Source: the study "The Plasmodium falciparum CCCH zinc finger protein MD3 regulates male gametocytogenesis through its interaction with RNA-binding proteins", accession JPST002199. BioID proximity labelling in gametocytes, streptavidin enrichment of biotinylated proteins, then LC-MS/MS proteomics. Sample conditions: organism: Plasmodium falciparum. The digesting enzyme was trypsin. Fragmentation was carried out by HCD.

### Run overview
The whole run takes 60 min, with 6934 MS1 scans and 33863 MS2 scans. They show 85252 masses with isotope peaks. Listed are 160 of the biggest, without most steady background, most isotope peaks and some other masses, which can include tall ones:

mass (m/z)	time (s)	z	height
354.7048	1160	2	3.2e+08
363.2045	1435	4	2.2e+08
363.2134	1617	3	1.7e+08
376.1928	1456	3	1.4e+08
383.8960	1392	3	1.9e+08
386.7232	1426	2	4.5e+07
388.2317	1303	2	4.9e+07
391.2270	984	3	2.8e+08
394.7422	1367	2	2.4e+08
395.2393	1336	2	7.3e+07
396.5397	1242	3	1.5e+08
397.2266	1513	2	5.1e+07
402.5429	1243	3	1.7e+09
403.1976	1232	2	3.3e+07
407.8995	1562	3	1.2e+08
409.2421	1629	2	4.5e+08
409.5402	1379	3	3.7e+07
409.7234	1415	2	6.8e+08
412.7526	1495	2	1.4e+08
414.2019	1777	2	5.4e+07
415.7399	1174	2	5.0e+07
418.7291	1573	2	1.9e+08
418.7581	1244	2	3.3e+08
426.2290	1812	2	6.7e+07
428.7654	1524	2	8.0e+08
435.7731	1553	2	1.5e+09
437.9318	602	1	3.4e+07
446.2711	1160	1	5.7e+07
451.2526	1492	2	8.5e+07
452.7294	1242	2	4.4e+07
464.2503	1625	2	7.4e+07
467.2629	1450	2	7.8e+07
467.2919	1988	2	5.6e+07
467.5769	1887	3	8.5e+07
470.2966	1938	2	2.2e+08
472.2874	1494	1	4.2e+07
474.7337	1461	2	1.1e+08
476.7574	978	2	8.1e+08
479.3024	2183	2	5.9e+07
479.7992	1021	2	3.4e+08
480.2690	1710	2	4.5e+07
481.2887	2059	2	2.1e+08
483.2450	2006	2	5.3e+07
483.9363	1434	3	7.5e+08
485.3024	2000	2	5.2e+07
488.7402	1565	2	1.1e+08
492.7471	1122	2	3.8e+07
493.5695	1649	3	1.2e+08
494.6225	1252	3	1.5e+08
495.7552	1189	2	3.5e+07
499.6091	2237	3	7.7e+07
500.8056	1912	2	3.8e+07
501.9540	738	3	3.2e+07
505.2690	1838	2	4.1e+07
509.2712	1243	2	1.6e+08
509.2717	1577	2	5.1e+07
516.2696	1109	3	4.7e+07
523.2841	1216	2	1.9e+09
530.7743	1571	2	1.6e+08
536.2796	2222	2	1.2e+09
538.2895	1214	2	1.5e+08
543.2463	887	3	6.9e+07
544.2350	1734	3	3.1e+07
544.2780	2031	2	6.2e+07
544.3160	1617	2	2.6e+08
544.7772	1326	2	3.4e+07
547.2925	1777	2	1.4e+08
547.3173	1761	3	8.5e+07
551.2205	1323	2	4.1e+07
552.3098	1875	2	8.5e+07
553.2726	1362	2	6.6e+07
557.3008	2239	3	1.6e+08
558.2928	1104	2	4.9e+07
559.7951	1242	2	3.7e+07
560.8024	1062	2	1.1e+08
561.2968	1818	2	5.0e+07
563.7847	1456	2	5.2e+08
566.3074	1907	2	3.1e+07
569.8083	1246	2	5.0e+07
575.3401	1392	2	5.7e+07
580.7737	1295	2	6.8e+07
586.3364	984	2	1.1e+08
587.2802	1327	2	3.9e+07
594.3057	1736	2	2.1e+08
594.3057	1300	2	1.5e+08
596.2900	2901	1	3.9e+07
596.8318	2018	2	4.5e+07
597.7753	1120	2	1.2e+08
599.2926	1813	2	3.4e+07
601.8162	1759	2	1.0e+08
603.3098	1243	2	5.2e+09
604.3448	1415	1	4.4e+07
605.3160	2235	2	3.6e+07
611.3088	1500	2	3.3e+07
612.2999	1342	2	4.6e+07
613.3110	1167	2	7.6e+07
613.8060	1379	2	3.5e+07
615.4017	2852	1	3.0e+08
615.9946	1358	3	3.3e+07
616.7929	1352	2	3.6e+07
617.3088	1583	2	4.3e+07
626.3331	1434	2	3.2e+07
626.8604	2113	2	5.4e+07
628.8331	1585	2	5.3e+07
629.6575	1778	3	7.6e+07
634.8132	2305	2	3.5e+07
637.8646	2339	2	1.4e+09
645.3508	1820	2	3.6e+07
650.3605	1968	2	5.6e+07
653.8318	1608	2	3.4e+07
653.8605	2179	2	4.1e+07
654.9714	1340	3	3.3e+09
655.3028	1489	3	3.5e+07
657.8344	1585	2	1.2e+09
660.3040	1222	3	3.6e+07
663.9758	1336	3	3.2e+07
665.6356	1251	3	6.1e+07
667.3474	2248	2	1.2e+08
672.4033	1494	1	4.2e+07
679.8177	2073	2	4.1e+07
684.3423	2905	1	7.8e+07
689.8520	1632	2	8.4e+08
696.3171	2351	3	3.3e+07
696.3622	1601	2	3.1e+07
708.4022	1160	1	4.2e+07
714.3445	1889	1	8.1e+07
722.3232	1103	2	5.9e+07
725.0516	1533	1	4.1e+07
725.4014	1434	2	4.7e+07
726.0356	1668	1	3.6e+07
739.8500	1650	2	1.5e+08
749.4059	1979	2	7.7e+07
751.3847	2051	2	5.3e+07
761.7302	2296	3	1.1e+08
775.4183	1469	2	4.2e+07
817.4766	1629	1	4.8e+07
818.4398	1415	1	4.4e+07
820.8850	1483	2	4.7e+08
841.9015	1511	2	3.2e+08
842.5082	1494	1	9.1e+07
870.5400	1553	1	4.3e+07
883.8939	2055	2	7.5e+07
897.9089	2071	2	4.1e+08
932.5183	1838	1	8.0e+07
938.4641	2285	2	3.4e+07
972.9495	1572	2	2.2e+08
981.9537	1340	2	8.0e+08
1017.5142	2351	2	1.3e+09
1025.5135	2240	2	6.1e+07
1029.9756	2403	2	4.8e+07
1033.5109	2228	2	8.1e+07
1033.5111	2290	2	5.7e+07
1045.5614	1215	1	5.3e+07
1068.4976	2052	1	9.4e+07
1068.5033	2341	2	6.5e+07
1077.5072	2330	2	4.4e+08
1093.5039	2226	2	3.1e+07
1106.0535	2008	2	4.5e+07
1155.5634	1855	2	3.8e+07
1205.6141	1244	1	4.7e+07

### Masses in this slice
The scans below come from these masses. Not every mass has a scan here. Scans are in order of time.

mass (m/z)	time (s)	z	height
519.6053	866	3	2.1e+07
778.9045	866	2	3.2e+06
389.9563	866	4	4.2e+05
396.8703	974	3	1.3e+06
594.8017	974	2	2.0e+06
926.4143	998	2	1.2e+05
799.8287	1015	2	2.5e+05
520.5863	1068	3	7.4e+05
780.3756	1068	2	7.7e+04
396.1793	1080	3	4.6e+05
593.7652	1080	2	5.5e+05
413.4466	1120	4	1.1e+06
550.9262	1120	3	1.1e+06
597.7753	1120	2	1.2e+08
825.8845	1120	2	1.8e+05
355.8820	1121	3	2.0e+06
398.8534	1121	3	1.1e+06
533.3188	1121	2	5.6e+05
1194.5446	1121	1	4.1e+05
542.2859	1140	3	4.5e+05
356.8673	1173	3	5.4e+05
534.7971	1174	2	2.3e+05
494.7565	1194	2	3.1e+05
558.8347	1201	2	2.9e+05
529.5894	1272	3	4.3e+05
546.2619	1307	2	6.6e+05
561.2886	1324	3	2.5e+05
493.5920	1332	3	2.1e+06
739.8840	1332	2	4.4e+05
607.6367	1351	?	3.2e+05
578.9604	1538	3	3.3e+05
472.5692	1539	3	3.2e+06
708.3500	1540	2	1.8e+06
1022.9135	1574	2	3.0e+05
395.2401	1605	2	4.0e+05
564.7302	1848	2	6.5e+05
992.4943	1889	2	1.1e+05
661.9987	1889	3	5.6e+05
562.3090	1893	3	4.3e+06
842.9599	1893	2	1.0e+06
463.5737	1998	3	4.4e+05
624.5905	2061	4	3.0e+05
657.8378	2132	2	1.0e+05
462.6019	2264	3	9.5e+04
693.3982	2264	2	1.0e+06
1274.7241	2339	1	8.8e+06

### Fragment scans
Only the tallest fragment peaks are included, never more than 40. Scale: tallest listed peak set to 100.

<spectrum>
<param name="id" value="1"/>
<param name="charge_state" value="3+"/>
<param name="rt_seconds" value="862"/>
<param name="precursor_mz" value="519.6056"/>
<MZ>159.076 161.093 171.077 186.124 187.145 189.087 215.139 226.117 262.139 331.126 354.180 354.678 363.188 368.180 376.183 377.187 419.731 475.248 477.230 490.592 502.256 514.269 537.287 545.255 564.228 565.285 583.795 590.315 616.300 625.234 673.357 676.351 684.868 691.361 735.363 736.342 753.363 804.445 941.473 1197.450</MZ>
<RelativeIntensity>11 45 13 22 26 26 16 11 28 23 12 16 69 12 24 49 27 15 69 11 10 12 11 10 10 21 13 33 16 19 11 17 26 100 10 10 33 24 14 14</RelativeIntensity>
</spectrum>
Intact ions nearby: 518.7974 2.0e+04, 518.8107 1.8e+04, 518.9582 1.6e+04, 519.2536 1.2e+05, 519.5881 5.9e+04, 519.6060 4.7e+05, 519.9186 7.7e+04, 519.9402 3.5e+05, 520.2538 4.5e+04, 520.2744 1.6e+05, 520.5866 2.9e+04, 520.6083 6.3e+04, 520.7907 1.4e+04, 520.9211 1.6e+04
Putative peptide: STGKQNHITITNDK
Confidence: confident, 99%
Peaks accounted for:
- y2, 262.139
- y3, 376.183
- y4, 477.230
- y5, 590.315
- y6, 691.361
- y7, 804.445
- y12^2, 684.868
- y13^3, 490.592
- b2, 189.087
- b5, 502.256
- b6, 616.300
- b7, 753.363
- b7^2, 377.187
- y6-H2O, 673.357
- y10-NH3^2, 583.795
- y12-NH3^2, 676.351
- b2-H2O, 171.077
- b7-NH3, 736.342
- b7-H2O^2, 368.180
- b9-H2O^2, 475.248
- a2, 161.093
- TG internal, 159.076
- GK internal, 186.124
- IT-CO internal, 187.145
- IT internal, 215.139
- TND internal, 331.126

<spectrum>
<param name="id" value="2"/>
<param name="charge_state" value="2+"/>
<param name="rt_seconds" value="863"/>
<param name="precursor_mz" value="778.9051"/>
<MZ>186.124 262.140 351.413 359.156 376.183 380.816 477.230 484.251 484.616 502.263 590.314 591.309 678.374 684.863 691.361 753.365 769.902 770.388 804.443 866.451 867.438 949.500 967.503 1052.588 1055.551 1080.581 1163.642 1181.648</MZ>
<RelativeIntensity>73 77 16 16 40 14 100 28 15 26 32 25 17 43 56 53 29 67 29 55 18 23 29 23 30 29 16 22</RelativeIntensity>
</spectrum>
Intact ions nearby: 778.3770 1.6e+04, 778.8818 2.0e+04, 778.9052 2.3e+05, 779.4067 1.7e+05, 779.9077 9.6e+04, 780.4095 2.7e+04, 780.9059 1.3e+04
The same neutral mass as scan 1, in a different charge state and at about the same time. The peaks in common include that scan's b7, y2, y3, y4, y5, y6, y7 and y12^2.
Putative peptide: STGKQNHITITNDK
Confidence: confident, 99%
Peaks accounted for:
- y2, 262.140
- y3, 376.183
- y4, 477.230
- y5, 590.314
- y6, 691.361
- y7, 804.443
- y9, 1055.551
- y12^2, 684.863
- b5, 502.263
- b7, 753.365
- b8, 866.451
- b9, 967.503
- b9^2, 484.251
- b10, 1080.581
- y3-NH3, 359.156
- a10, 1052.588
- parent-H2O^2, 769.902
- parent-NH3^2, 770.388
- GK internal, 186.124

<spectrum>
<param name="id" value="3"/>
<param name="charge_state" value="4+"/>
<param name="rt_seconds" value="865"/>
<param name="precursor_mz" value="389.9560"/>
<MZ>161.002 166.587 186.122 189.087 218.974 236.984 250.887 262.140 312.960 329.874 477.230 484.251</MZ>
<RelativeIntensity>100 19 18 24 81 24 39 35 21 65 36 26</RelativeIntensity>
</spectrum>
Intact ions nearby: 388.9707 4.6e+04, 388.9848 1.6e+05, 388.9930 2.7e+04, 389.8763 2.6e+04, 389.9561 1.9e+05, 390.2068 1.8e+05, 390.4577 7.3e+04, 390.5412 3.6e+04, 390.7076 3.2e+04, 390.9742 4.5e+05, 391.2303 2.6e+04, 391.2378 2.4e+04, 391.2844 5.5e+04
The same neutral mass as scan 1, in a different charge state and at about the same time. Shared peaks include scan 1's b2, y2 and y4.
Putative peptide: STGKQNHITITNDK
Confidence: probable, 90%
Peaks accounted for:
- y2, 262.140
- y4, 477.230
- b2, 189.087
- b9^2, 484.251

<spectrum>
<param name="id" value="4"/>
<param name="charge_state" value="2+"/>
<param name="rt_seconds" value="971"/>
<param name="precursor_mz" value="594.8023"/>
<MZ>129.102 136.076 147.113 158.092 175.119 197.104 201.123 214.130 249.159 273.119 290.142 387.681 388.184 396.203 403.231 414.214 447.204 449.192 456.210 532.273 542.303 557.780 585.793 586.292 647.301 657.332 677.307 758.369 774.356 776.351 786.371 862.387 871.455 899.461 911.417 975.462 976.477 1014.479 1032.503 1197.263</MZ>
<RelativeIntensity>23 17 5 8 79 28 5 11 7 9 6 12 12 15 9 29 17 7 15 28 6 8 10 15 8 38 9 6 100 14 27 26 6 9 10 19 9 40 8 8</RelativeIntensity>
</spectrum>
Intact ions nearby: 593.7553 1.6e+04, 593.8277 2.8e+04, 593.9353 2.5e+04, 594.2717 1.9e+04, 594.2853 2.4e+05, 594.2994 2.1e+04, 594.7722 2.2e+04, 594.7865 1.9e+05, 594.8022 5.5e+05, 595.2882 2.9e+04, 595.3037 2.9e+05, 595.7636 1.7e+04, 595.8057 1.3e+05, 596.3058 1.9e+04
Putative peptide: GRLSQDEIDR
Confidence: confident, 99%
Peaks accounted for:
- y1, 175.119
- y2, 290.142
- y3, 403.231
- y4, 532.273
- y5, 647.301
- y6^2, 388.184
- y7, 862.387
- y8, 975.462
- b2, 214.130
- b5, 542.303
- b6, 657.332
- b7, 786.371
- b8, 899.461
- b9, 1014.479
- y1-NH3, 158.092
- y2-NH3, 273.119
- y9-NH3^2, 557.780
- b2-NH3, 197.104
- parent-H2O^2, 585.793
- parent-NH3^2, 586.292
- LS internal, 201.123

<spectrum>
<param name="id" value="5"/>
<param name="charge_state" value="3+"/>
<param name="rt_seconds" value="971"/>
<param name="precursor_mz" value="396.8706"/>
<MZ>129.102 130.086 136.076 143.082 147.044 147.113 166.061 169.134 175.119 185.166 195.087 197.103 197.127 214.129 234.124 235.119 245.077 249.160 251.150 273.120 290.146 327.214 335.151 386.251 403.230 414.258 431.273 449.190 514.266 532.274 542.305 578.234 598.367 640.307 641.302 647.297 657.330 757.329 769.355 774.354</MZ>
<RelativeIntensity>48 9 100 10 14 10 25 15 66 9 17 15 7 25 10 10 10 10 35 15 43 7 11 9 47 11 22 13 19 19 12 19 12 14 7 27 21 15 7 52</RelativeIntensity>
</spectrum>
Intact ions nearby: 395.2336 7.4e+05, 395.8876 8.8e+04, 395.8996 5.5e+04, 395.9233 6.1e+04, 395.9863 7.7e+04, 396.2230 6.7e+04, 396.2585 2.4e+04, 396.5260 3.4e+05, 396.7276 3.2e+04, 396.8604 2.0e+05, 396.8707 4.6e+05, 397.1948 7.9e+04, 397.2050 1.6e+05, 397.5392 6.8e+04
The same neutral mass as scan 4, in a different charge state and at about the same time. The peaks in common include scan 4's b2, b5, b6, y1, y2, y3, y4 and y5.
Putative peptide: GRLSQDEIDR
Confidence: confident, 99%
Peaks accounted for:
- y1, 175.119
- y2, 290.146
- y3, 403.230
- y4, 532.274
- y5, 647.297
- b2, 214.129
- b3, 327.214
- b5, 542.305
- b6, 657.330
- y2-NH3, 273.120
- y4-H2O, 514.266
- b2-NH3, 197.103
- b6-NH3, 640.307

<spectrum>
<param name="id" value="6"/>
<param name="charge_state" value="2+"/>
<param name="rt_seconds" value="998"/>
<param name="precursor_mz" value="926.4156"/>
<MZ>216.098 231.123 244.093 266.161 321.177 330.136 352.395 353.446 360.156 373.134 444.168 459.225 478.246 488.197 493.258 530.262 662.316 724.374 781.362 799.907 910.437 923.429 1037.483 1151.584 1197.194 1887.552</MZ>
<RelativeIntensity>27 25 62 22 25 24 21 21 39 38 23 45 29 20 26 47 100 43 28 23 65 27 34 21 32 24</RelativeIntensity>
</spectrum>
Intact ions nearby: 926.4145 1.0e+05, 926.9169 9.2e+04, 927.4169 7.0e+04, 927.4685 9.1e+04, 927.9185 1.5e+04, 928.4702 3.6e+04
Putative peptide: NEEAEELNNNTTTASSK
Confidence: probable, 90%
Peaks accounted for:
- y3, 321.177
- y5, 493.258
- y9, 923.429
- y10, 1037.483
- b2, 244.093
- b3, 373.134
- b4, 444.168
- a2, 216.098

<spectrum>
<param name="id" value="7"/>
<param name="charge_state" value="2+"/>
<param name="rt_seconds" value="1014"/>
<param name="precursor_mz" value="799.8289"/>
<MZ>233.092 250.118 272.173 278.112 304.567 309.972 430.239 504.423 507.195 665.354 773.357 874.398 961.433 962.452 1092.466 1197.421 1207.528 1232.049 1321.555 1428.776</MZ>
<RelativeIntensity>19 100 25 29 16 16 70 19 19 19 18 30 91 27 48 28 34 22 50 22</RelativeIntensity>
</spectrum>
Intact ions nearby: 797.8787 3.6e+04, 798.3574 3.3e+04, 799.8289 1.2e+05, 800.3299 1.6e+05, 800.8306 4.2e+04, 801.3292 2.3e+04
Putative peptide: NYNDMSTNNDGTPR
Confidence: confident, 99%
Peaks accounted for:
- y2, 272.173
- y4, 430.239
- y7, 773.357
- y8, 874.398
- y9, 961.433
- y10, 1092.466
- y12, 1321.555
- b2, 278.112
- a2, 250.118

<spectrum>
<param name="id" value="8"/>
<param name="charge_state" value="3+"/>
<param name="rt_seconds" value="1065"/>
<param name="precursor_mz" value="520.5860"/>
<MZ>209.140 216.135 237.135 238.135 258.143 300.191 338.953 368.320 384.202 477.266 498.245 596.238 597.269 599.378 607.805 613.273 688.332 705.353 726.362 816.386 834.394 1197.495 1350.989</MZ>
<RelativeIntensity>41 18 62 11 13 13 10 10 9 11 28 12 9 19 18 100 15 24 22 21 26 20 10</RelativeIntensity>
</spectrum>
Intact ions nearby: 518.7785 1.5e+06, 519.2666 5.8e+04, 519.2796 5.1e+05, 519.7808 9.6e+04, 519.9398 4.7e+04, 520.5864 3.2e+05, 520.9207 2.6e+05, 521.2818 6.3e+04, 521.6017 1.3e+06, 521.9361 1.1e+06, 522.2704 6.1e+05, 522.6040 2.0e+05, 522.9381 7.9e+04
Putative peptide: HVFNDLENNDSKK
Confidence: confident, 99%
Peaks accounted for:
- y4, 477.266
- y6, 705.353
- y7, 834.394
- b2, 237.135
- b3, 384.202
- b4, 498.245
- b5, 613.273
- b6, 726.362
- y6-NH3, 688.332
- y7-H2O, 816.386
- a2, 209.140
- SK internal, 216.135

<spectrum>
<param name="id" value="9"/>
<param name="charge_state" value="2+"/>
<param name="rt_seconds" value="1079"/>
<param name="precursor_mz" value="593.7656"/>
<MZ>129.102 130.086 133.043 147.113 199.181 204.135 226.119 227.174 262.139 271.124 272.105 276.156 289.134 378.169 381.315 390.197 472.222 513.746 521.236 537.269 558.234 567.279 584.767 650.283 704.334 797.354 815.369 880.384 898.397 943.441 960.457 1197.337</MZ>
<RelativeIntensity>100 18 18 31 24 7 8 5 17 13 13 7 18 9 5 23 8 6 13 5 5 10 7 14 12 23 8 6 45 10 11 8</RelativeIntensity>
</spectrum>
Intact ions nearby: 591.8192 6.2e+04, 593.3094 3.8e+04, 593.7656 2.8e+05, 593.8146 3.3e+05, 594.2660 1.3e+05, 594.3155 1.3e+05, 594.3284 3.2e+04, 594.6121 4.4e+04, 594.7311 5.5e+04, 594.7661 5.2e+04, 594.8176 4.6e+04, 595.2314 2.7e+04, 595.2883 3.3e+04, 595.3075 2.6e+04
Putative peptide: C[Carbamidomethyl]KTFEMGADK
Confidence: confident, 99%
Peaks accounted for:
- y1, 147.113
- y2, 262.139
- y4, 390.197
- y5, 521.236
- y6, 650.283
- y7, 797.354
- y8, 898.397
- y9^2, 513.746
- b2, 289.134
- y1-H2O, 129.102
- y1-NH3, 130.086
- y8-H2O, 880.384
- b2-H2O, 271.124
- b2-NH3, 272.105
- a1, 133.043
- parent-H2O^2, 584.767
- TFE internal, 378.169

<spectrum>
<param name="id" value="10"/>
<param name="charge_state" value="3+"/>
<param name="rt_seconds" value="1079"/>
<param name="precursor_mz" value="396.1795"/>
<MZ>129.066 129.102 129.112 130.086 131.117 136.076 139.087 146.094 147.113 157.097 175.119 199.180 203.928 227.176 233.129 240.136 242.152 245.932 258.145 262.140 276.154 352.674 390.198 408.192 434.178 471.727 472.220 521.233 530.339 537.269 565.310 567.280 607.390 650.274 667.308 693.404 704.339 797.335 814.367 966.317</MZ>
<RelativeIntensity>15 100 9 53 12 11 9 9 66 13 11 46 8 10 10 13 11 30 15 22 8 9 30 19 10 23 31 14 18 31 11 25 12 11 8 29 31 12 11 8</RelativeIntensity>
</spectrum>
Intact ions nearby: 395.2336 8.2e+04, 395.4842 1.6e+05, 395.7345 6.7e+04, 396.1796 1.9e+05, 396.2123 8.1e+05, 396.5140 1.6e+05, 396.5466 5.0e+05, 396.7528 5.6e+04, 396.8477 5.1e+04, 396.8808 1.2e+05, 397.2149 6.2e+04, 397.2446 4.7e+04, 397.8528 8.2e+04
Same neutral mass as scan 9, in a different charge state and at about the same time. Shared peaks include that scan's y1, y2, y4, y5 and y6.
Putative peptide: C[Carbamidomethyl]KTFEMGADK
Confidence: confident, 99%
Peaks accounted for:
- y1, 147.113
- y2, 262.140
- y4, 390.198
- y5, 521.233
- y6, 650.274
- b6, 797.335
- y1-H2O, 129.102
- y1-NH3, 130.086

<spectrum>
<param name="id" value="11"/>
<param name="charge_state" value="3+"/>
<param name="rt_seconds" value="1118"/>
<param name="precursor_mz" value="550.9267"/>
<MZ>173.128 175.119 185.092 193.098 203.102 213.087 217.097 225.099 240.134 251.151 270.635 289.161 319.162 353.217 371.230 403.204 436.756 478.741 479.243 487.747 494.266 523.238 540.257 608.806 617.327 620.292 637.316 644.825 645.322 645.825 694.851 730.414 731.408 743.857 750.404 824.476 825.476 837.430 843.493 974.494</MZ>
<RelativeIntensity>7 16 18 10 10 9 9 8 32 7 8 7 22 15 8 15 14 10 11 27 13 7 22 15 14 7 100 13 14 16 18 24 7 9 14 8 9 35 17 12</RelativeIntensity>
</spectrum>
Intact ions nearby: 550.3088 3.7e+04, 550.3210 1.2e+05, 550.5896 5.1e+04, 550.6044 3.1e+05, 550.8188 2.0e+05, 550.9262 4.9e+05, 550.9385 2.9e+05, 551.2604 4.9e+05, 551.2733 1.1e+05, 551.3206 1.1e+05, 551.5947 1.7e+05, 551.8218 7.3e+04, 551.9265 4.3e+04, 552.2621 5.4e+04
Putative peptide: ETMSDIHSIPHNNR
Confidence: confident, 99%
Peaks accounted for:
- y1, 175.119
- y2, 289.161
- y3, 403.204
- y4, 540.257
- y4^2, 270.635
- y5, 637.316
- y5^2, 319.162
- y6, 750.404
- y7, 837.430
- y8, 974.494
- y8^2, 487.747
- y11^2, 645.322
- y4-NH3, 523.238
- y5-NH3, 620.292
- y8-H2O^2, 478.741
- y8-NH3^2, 479.243
- b2-H2O, 213.087
- a2, 203.102
- HS internal, 225.099
- IH internal, 251.151
- y11^2 13C, 645.825

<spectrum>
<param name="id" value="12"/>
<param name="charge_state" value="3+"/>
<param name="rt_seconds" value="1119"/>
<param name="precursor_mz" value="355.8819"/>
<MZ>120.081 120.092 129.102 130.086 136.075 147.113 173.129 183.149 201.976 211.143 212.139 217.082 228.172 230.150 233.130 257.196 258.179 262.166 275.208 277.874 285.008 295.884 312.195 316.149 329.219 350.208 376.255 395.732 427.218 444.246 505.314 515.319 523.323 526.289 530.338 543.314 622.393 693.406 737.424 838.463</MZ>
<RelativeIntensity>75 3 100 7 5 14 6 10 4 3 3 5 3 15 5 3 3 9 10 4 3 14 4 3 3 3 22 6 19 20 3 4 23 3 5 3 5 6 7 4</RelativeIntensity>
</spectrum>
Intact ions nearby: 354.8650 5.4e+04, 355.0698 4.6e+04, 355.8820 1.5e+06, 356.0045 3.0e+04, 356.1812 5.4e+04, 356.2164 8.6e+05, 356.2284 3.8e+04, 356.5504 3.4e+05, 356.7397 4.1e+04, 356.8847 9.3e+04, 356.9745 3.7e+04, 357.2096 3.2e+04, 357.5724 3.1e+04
Putative peptide: KVTDVFTKK
Confidence: confident, 99%
Peaks accounted for:
- y1, 147.113
- y2, 275.208
- y3, 376.255
- y4, 523.323
- y4^2, 262.166
- y5, 622.393
- y6, 737.424
- y7, 838.463
- b2, 228.172
- b3, 329.219
- b4, 444.246
- b5, 543.314
- y1-H2O, 129.102
- y1-NH3, 130.086
- y2-H2O, 257.196
- y2-NH3, 258.179
- y4-H2O, 505.314
- b2-NH3, 211.143
- b3-NH3, 312.195
- b4-NH3, 427.218
- b5-NH3, 526.289
- a5, 515.319
- parent-NH3^3, 350.208
- TK-H2O internal, 212.139
- TD internal, 217.082
- TK internal, 230.150
- VTD internal, 316.149
- imm. F, 120.081

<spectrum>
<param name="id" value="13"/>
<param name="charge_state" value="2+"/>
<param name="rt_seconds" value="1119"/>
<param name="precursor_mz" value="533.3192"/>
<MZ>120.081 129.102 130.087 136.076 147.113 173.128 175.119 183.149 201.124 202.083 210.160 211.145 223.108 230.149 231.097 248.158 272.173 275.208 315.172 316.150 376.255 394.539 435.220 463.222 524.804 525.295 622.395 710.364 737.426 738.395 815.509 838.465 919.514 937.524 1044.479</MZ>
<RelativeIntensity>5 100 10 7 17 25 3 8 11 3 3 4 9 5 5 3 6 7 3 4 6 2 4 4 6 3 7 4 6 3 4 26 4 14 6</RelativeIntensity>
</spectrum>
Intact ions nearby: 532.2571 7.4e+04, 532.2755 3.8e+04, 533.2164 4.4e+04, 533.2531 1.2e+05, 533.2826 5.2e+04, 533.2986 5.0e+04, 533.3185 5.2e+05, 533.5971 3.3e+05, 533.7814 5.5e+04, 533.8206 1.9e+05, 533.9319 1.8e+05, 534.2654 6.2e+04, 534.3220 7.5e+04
Same neutral mass as scan 12, at another charge and at about the same time. Recurring here: that scan's y1, y2, y3, y5, y6 and y7.
Putative peptide: KVTDVFTKK
Confidence: confident, 99%
Peaks accounted for:
- y1, 147.113
- y2, 275.208
- y3, 376.255
- y5, 622.395
- y6, 737.426
- y7, 838.465
- y8, 937.524
- b8, 919.514
- y1-H2O, 129.102
- y1-NH3, 130.087
- b2-H2O, 210.160
- b2-NH3, 211.145
- b5-H2O, 525.295
- parent-NH3^2, 524.804
- VTD internal, 316.150
- imm. F, 120.081

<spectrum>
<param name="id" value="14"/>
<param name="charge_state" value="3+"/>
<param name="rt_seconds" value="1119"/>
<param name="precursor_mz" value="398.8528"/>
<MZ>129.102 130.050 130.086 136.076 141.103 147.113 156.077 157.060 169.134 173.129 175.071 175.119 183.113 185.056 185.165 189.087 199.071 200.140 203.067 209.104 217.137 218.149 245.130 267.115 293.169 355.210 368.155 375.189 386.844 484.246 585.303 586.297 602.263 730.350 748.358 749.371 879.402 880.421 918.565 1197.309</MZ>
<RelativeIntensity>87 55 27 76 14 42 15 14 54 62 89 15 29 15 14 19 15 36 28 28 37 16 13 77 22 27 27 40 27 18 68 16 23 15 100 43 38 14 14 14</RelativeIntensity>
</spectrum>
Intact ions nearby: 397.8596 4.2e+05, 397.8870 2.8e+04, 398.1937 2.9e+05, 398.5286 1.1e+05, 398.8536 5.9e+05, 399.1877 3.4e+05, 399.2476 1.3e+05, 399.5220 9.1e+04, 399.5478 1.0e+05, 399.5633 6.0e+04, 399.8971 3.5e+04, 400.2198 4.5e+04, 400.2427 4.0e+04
Putative peptide: DSIMYTEHAK
Confidence: confident, 99%
Peaks accounted for:
- y1, 147.113
- y2, 218.149
- y3, 355.210
- y4, 484.246
- y5, 585.303
- y6, 748.358
- y7, 879.402
- b2, 203.067
- y1-H2O, 129.102
- y1-NH3, 130.086
- y2-H2O, 200.140
- y6-H2O, 730.350
- b2-H2O, 185.056
- a2, 175.071
- HA internal, 209.104
- IM-CO internal, 217.137
- IM internal, 245.130
- TEH internal, 368.155
- imm. Y, 136.076

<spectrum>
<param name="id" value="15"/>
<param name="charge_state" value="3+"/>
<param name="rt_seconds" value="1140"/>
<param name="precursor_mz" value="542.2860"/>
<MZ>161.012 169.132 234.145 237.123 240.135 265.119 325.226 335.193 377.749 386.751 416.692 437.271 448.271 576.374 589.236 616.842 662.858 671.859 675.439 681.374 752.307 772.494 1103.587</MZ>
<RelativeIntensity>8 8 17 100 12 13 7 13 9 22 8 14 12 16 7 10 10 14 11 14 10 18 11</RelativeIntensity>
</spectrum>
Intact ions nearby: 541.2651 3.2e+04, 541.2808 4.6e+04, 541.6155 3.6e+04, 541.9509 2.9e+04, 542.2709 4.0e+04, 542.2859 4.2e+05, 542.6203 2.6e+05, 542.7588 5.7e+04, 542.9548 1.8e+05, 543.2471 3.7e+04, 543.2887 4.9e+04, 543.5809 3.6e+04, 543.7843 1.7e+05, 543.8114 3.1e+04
Putative peptide: TYEKDDTPVKLTSK
Confidence: confident, 99%
Peaks accounted for:
- y2, 234.145
- y3, 335.193
- y4, 448.271
- y5, 576.374
- y6, 675.439
- y7, 772.494
- y7^2, 386.751
- y8^2, 437.271
- y10, 1103.587
- b2, 265.119
- b6, 752.307
- y7-H2O^2, 377.749
- y12-H2O^2, 671.859
- a2, 237.123
- PVK internal, 325.226

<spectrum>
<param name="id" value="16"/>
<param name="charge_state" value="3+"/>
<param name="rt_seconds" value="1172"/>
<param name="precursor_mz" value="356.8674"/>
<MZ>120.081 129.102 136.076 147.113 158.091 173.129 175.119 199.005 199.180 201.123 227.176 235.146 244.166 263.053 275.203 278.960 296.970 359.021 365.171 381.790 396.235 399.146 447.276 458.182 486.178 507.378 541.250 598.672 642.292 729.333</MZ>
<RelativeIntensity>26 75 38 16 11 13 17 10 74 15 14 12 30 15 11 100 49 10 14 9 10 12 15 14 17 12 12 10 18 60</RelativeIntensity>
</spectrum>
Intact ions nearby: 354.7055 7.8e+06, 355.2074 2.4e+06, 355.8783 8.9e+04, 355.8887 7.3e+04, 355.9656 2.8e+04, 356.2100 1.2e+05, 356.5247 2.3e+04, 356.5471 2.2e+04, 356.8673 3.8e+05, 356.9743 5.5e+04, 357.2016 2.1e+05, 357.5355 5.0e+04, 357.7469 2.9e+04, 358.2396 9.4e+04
Putative peptide: IILSTC[Carbamidomethyl]HPK
Confidence: confident, 99%
Peaks accounted for:
- y1, 147.113
- y2, 244.166
- y4, 541.250
- y6, 729.333
- y6^2, 365.171
- b2, 227.176
- y1-H2O, 129.102
- a2, 199.180
- TC[Carbamidomethyl]H internal, 399.146
- STC[Carbamidomethyl]H internal, 486.178

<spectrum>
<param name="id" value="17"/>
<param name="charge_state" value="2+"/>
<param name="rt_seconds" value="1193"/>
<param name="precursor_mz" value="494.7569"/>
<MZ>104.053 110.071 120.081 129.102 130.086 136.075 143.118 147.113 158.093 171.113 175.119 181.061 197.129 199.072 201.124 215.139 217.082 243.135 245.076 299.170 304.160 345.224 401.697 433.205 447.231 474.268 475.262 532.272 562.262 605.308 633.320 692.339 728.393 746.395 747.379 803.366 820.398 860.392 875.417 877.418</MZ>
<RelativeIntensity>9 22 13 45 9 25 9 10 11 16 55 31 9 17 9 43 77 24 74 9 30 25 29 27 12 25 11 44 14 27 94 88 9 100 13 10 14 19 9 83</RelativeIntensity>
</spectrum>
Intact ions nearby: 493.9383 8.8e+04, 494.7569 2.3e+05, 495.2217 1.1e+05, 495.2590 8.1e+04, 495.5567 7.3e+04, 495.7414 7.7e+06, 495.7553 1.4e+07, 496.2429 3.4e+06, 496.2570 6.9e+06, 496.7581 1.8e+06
Putative peptide: LEALDANSR
Confidence: probable, 85%
Peaks accounted for:
- y1, 175.119
- y4, 447.231
- y5, 562.262
- y8, 875.417
- b2, 243.135
- y1-NH3, 158.093
- a2, 215.139

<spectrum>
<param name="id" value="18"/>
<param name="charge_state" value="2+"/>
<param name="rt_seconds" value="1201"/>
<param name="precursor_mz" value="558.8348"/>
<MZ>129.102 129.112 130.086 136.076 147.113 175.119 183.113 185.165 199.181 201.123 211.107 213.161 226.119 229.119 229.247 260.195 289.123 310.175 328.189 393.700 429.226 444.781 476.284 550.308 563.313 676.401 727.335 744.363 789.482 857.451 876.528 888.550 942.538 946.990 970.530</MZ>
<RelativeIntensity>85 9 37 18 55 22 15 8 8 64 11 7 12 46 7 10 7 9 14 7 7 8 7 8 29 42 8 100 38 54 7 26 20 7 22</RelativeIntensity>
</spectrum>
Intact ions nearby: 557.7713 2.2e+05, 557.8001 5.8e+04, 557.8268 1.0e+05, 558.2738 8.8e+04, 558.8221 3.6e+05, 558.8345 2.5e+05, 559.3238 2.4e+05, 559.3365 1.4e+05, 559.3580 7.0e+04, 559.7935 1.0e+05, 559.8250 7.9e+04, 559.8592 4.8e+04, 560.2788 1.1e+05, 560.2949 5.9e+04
Putative peptide: EVVIISSNKK
Confidence: confident, 99%
Peaks accounted for:
- y1, 147.113
- y4, 476.284
- y5, 563.313
- y6, 676.401
- y7, 789.482
- y8, 888.550
- y8^2, 444.781
- b2, 229.119
- b3, 328.189
- y1-H2O, 129.102
- y1-NH3, 130.086
- b2-H2O, 211.107
- b3-H2O, 310.175
- a2, 201.123
- VI-CO internal, 185.165
- VI internal, 213.161

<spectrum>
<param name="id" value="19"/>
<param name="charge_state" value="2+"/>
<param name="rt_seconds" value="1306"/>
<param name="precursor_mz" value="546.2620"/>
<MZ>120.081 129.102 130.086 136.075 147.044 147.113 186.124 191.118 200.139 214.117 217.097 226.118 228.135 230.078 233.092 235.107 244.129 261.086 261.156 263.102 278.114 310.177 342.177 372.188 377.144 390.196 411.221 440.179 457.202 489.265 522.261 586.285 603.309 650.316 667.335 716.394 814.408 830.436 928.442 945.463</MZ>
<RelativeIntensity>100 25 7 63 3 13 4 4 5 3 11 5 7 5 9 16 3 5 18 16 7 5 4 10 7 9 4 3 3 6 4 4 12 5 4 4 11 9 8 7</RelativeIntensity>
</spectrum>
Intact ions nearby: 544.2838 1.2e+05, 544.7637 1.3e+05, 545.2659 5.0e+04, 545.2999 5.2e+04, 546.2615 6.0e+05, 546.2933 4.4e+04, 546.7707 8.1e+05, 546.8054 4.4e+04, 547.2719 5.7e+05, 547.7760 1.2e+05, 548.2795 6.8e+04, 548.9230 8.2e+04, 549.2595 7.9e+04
Putative peptide: YNFQQTYK
Confidence: confident, 99%
Peaks accounted for:
- y1, 147.113
- y2, 310.177
- y3, 411.221
- y5, 667.335
- y6, 814.408
- y7, 928.442
- b2, 278.114
- y1-H2O, 129.102
- y1-NH3, 130.086
- y4-NH3, 522.261
- y5-NH3, 650.316
- b2-NH3, 261.086
- imm. F, 120.081
- imm. Y, 136.075

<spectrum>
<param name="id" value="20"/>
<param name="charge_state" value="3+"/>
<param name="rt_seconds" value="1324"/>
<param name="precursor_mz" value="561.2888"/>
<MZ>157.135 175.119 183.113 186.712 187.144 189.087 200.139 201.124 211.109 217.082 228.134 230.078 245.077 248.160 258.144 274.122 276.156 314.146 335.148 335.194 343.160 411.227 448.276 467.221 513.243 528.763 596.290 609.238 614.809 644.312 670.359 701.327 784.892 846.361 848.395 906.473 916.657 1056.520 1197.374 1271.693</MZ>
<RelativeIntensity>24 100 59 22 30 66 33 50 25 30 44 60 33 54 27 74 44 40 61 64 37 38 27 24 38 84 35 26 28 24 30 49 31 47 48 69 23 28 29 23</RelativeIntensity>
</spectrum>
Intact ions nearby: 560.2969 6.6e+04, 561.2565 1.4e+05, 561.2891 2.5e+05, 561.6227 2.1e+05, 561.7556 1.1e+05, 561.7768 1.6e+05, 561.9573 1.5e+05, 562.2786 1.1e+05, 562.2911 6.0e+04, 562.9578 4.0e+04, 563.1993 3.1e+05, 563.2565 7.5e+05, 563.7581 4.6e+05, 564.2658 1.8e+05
Putative peptide: LNDIGLHNNQDISTK
Confidence: confident, 99%
Peaks accounted for:
- y2, 248.160
- y3, 335.194
- y4, 448.276
- y9, 1056.520
- y9^2, 528.763
- y12^2, 670.359
- y14^2, 784.892
- b2, 228.134
- b3, 343.160
- b2-NH3, 211.109
- a2, 200.139

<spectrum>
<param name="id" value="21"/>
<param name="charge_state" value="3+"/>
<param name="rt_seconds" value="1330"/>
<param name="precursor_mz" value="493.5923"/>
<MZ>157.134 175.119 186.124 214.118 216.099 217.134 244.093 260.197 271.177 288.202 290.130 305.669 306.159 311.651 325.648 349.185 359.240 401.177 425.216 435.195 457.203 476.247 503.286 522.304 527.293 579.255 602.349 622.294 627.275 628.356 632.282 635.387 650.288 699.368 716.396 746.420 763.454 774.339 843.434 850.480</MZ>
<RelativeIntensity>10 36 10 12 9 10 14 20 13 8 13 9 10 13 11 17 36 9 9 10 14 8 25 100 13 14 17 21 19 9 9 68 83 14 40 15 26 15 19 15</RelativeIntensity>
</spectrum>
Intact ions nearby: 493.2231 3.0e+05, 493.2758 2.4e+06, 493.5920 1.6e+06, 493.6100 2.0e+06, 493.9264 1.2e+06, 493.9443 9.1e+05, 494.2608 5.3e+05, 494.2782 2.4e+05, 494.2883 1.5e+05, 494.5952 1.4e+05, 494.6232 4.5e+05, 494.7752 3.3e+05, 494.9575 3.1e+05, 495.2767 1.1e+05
Putative peptide: PAHESGAINVNEIK
Confidence: confident, 99%
Peaks accounted for:
- y2, 260.197
- y4, 503.286
- y5, 602.349
- y6, 716.396
- b3, 306.159
- b4, 435.195
- b6, 579.255
- b6^2, 290.130
- b7, 650.288
- b7^2, 325.648
- y6-NH3, 699.368
- b7-H2O, 632.282
- a7, 622.294
- SGA internal, 216.099
- NVNE internal, 457.203

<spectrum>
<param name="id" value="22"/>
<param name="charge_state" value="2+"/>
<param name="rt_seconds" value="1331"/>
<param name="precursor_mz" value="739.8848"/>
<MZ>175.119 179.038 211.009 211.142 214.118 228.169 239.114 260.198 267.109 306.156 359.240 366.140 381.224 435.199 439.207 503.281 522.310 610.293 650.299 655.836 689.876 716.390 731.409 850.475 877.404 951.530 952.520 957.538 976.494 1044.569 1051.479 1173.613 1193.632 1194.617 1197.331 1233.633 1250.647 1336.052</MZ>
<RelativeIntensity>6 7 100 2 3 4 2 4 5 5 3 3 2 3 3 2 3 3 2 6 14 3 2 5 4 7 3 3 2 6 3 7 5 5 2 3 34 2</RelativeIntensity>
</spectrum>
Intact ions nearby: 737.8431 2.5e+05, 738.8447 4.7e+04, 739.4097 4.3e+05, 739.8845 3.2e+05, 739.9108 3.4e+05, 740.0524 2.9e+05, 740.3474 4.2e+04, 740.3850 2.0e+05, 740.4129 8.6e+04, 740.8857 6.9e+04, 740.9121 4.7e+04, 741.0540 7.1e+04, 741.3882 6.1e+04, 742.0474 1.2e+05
The same neutral mass as scan 21, in a different charge state and at about the same time. Recurring here: scan 21's b3, b4, b7, y2, y4 and y6.
Putative peptide: PAHESGAINVNEIK
Confidence: confident, 99%
Peaks accounted for:
- y2, 260.198
- y4, 503.281
- y6, 716.390
- y9, 957.538
- y10, 1044.569
- y11, 1173.613
- y12^2, 655.836
- b3, 306.156
- b4, 435.199
- b7, 650.299
- b9, 877.404
- b9^2, 439.207
- b10, 976.494
- b12^2, 610.293

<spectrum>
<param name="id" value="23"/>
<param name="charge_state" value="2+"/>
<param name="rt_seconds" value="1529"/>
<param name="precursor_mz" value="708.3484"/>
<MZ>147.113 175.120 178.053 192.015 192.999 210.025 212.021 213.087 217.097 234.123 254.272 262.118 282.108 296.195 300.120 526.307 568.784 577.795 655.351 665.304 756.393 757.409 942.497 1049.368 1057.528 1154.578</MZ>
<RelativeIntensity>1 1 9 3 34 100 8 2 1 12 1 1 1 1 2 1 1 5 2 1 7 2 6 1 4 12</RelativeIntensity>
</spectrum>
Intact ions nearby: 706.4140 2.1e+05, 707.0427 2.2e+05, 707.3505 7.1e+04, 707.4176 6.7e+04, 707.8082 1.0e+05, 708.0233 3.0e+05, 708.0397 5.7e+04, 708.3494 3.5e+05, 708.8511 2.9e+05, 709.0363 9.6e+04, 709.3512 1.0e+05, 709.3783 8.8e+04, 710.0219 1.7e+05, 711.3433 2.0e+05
Putative peptide: NFPDSVTETHLR
Confidence: confident, 99%
Peaks accounted for:
- y1, 175.120
- y4, 526.307
- y5, 655.351
- y6, 756.393
- y8, 942.497
- y9, 1057.528
- y10, 1154.578
- y10^2, 577.795
- b2, 262.118
- y10-H2O^2, 568.784
- a2, 234.123
- PDS-H2O internal, 282.108
- PDS internal, 300.120

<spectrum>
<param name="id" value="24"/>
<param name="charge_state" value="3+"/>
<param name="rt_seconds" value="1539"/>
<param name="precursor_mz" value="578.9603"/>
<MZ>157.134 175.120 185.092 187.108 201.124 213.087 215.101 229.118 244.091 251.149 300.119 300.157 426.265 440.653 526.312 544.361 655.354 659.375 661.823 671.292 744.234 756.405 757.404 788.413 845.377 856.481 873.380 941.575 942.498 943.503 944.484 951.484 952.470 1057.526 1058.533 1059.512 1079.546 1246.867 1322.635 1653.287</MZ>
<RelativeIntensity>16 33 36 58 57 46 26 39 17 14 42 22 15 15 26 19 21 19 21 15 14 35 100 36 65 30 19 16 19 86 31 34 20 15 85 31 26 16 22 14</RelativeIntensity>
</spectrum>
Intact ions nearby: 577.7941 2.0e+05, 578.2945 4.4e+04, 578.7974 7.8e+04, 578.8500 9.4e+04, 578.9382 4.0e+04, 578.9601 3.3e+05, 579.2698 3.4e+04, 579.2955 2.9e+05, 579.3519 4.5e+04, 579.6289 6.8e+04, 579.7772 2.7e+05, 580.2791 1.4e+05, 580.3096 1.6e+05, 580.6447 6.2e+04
Putative peptide: IDALDQQYEDQLRK
Confidence: confident, 99%
Peaks accounted for:
- y4, 544.361
- y5, 659.375
- y6, 788.413
- y7, 951.484
- y8, 1079.546
- y10, 1322.635
- y10^2, 661.823
- b2, 229.118
- b3, 300.157
- a2, 201.124

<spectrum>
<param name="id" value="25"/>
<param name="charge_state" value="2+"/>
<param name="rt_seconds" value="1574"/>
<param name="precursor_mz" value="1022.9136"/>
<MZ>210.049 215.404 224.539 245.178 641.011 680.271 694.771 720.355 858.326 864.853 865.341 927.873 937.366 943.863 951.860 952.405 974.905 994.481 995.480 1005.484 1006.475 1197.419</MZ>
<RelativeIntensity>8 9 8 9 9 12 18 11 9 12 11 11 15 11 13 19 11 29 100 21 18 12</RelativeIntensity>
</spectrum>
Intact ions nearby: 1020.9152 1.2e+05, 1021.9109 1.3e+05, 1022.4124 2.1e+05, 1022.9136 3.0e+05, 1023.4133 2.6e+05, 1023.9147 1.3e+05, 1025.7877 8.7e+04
Putative peptide: unknown

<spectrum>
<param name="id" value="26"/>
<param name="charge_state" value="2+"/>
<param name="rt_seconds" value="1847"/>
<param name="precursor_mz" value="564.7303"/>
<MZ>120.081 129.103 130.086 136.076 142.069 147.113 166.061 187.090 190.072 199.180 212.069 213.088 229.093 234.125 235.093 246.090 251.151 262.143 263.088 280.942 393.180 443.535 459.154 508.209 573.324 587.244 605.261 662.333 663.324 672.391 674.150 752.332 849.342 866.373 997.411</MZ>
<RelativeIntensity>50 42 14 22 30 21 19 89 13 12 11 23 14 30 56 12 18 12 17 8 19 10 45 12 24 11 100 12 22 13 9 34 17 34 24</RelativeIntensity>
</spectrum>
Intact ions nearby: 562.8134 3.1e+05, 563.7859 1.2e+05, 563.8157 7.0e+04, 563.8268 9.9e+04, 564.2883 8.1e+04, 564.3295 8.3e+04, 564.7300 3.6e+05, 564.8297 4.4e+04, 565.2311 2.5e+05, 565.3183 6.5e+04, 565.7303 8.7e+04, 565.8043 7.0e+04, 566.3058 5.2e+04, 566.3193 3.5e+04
Putative peptide: MMNFPDMDK
Confidence: confident, 99%
Peaks accounted for:
- y1, 147.113
- y2, 262.143
- y3, 393.180
- y4, 508.209
- y5, 605.261
- y6, 752.332
- y7, 866.373
- y8, 997.411
- b2, 263.088
- y1-H2O, 129.103
- y1-NH3, 130.086
- y5-H2O, 587.244
- y7-NH3, 849.342
- a2, 235.093
- PD internal, 213.088
- MN internal, 246.090
- PDMD internal, 459.154
- imm. F, 120.081

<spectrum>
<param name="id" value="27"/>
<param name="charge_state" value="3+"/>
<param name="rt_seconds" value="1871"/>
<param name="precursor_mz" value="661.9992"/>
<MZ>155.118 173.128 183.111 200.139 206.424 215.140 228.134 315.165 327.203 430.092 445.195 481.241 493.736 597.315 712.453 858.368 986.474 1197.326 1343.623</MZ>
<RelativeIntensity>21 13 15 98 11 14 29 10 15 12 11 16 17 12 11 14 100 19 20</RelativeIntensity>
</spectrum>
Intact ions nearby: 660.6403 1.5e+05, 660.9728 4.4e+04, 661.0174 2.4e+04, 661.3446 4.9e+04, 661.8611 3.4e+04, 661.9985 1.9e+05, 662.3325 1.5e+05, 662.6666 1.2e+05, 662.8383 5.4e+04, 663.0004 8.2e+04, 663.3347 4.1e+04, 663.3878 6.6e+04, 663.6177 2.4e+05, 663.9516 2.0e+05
Putative peptide: NLVNSLDEIPPRNDMEK
Confidence: probable, 90%
Peaks accounted for:
- y8, 986.474
- y8^2, 493.736
- y11, 1343.623
- b2, 228.134
- b3, 327.203
- a2, 200.139
- NSL internal, 315.165
- SLDE internal, 445.195

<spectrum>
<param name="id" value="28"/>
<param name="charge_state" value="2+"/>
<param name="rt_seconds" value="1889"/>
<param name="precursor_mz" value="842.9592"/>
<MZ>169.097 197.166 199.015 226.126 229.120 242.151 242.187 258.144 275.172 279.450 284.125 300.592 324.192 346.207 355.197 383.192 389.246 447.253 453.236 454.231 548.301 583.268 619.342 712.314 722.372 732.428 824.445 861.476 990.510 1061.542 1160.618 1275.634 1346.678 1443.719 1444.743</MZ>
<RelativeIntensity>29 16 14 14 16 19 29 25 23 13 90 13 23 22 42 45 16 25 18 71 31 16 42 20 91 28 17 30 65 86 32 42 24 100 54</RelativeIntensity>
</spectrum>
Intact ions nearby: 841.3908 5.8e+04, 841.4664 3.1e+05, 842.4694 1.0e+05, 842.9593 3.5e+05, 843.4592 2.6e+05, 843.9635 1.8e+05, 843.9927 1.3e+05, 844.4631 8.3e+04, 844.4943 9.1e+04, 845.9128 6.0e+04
Putative peptide: KLPADVAEELATTAQK
Confidence: confident, 99%
Peaks accounted for:
- y2, 275.172
- y3, 346.207
- y4, 447.253
- y5, 548.301
- y6, 619.342
- y7, 732.428
- y8, 861.476
- y9, 990.510
- y10, 1061.542
- y11, 1160.618
- y12, 1275.634
- y13, 1346.678
- y14, 1443.719
- y14^2, 722.372
- b2, 242.187
- b8, 824.445
- y2-NH3, 258.144
- PA internal, 169.097
- PAD internal, 284.125
- PADV internal, 383.192
- PADVA internal, 454.231
- PADVAE internal, 583.268

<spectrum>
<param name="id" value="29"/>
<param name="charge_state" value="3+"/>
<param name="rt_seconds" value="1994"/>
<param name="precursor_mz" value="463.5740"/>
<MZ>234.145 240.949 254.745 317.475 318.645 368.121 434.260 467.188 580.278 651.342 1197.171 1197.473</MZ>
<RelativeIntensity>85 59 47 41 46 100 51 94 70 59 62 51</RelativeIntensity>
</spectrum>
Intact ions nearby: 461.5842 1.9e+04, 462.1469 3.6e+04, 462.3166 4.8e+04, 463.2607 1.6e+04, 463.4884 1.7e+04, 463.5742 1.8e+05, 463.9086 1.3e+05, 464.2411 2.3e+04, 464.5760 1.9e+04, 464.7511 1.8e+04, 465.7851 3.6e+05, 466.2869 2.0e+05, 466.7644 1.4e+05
Putative peptide: IDDHVIFDSLSK
Confidence: probable, 90%
Peaks accounted for:
- y2, 234.145
- y4, 434.260
- b5, 580.278
- DDH internal, 368.121
- DDHV internal, 467.188

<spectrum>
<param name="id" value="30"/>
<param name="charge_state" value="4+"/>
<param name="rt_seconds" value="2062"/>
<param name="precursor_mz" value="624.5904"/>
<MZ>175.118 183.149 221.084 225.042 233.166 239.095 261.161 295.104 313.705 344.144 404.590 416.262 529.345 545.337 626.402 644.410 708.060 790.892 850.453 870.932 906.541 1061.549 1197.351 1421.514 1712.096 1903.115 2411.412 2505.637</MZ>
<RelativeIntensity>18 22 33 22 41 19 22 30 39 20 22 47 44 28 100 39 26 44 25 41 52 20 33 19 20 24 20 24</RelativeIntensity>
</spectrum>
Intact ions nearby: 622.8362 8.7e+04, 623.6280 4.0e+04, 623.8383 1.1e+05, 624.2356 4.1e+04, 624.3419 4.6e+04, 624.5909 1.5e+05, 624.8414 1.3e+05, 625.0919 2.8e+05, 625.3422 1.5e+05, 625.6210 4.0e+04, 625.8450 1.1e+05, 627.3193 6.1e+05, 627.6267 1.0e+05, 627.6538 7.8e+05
Putative peptide: IFNPPKVPFRDDVTNEPLIQR
Confidence: probable, 90%
Peaks accounted for:
- y1, 175.118
- y3, 416.262
- y4, 529.345
- y5, 626.402
- y5^2, 313.705
- y14^2, 850.453
- b2, 261.161
- a2, 233.166

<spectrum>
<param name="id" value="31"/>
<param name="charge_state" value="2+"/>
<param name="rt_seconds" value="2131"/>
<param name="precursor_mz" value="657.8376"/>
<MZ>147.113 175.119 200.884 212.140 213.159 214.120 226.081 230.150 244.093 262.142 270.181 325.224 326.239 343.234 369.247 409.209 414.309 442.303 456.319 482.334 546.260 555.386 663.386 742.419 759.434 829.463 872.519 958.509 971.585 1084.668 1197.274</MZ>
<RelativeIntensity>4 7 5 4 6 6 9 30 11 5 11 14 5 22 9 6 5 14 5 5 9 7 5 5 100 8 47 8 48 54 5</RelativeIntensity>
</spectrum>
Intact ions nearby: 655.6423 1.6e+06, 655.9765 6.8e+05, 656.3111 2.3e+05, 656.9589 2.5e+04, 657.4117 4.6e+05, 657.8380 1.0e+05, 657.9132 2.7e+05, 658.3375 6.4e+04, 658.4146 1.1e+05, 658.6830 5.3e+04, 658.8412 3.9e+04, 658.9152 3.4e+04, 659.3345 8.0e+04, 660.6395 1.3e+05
Putative peptide: ENIEGIIHFDK
Confidence: probable, 90%
Peaks accounted for:
- y1, 147.113
- y2, 262.142
- y3, 409.209
- y4, 546.260
- y7, 829.463
- y8, 958.509
- b2, 244.093
- b2-H2O, 226.081

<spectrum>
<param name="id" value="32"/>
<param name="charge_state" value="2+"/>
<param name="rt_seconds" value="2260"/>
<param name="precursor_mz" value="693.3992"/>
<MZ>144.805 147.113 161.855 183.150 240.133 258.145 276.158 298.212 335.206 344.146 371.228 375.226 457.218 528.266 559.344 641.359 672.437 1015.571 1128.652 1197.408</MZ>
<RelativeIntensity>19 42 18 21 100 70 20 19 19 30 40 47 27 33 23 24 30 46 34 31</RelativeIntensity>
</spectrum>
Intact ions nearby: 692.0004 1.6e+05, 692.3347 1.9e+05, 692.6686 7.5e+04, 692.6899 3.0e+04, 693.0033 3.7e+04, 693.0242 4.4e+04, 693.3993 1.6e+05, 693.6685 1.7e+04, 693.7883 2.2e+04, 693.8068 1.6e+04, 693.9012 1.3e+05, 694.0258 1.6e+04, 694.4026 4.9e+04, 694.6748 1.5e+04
Putative peptide: EKIDDIIAIVEK
Confidence: confident, 99%
Peaks accounted for:
- y1, 147.113
- y2, 276.158
- y3, 375.226
- y5, 559.344
- y6, 672.437
- y9, 1015.571
- y10, 1128.652
- b2, 258.145
- b3, 371.228
- b2-H2O, 240.133
- IIA internal, 298.212
- IDD internal, 344.146

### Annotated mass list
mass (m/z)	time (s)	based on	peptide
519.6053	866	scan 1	STGKQNHITITNDK
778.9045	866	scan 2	STGKQNHITITNDK
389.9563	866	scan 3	STGKQNHITITNDK
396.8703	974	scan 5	GRLSQDEIDR
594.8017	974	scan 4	GRLSQDEIDR
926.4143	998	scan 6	NEEAEELNNNTTTASSK
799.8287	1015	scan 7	NYNDMSTNNDGTPR
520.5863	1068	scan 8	HVFNDLENNDSKK
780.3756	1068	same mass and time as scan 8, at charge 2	HVFNDLENNDSKK
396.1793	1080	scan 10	C[Carbamidomethyl]KTFEMGADK
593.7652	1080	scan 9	C[Carbamidomethyl]KTFEMGADK
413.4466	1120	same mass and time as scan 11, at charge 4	ETMSDIHSIPHNNR
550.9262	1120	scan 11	ETMSDIHSIPHNNR
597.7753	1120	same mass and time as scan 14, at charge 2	DSIMYTEHAK
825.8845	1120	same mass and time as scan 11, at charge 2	ETMSDIHSIPHNNR
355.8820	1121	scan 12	KVTDVFTKK
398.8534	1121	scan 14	DSIMYTEHAK
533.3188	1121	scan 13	KVTDVFTKK
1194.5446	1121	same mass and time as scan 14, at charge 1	DSIMYTEHAK
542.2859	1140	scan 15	TYEKDDTPVKLTSK
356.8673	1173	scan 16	IILSTC[Carbamidomethyl]HPK
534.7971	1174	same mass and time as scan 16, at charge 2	IILSTC[Carbamidomethyl]HPK
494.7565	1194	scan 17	LEALDANSR
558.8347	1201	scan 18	EVVIISSNKK
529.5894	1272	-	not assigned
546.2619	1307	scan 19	YNFQQTYK
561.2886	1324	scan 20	LNDIGLHNNQDISTK
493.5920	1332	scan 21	PAHESGAINVNEIK
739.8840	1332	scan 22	PAHESGAINVNEIK
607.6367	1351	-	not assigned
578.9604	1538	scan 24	IDALDQQYEDQLRK
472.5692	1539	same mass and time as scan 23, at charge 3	NFPDSVTETHLR
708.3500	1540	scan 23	NFPDSVTETHLR
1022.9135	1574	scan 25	not assigned
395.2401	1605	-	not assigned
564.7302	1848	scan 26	MMNFPDMDK
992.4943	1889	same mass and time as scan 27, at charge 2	NLVNSLDEIPPRNDMEK
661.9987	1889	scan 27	NLVNSLDEIPPRNDMEK
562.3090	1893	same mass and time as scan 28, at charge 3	KLPADVAEELATTAQK
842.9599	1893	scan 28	KLPADVAEELATTAQK
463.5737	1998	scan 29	IDDHVIFDSLSK
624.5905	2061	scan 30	IFNPPKVPFRDDVTNEPLIQR
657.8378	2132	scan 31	ENIEGIIHFDK
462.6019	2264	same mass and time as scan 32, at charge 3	EKIDDIIAIVEK
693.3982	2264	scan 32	EKIDDIIAIVEK
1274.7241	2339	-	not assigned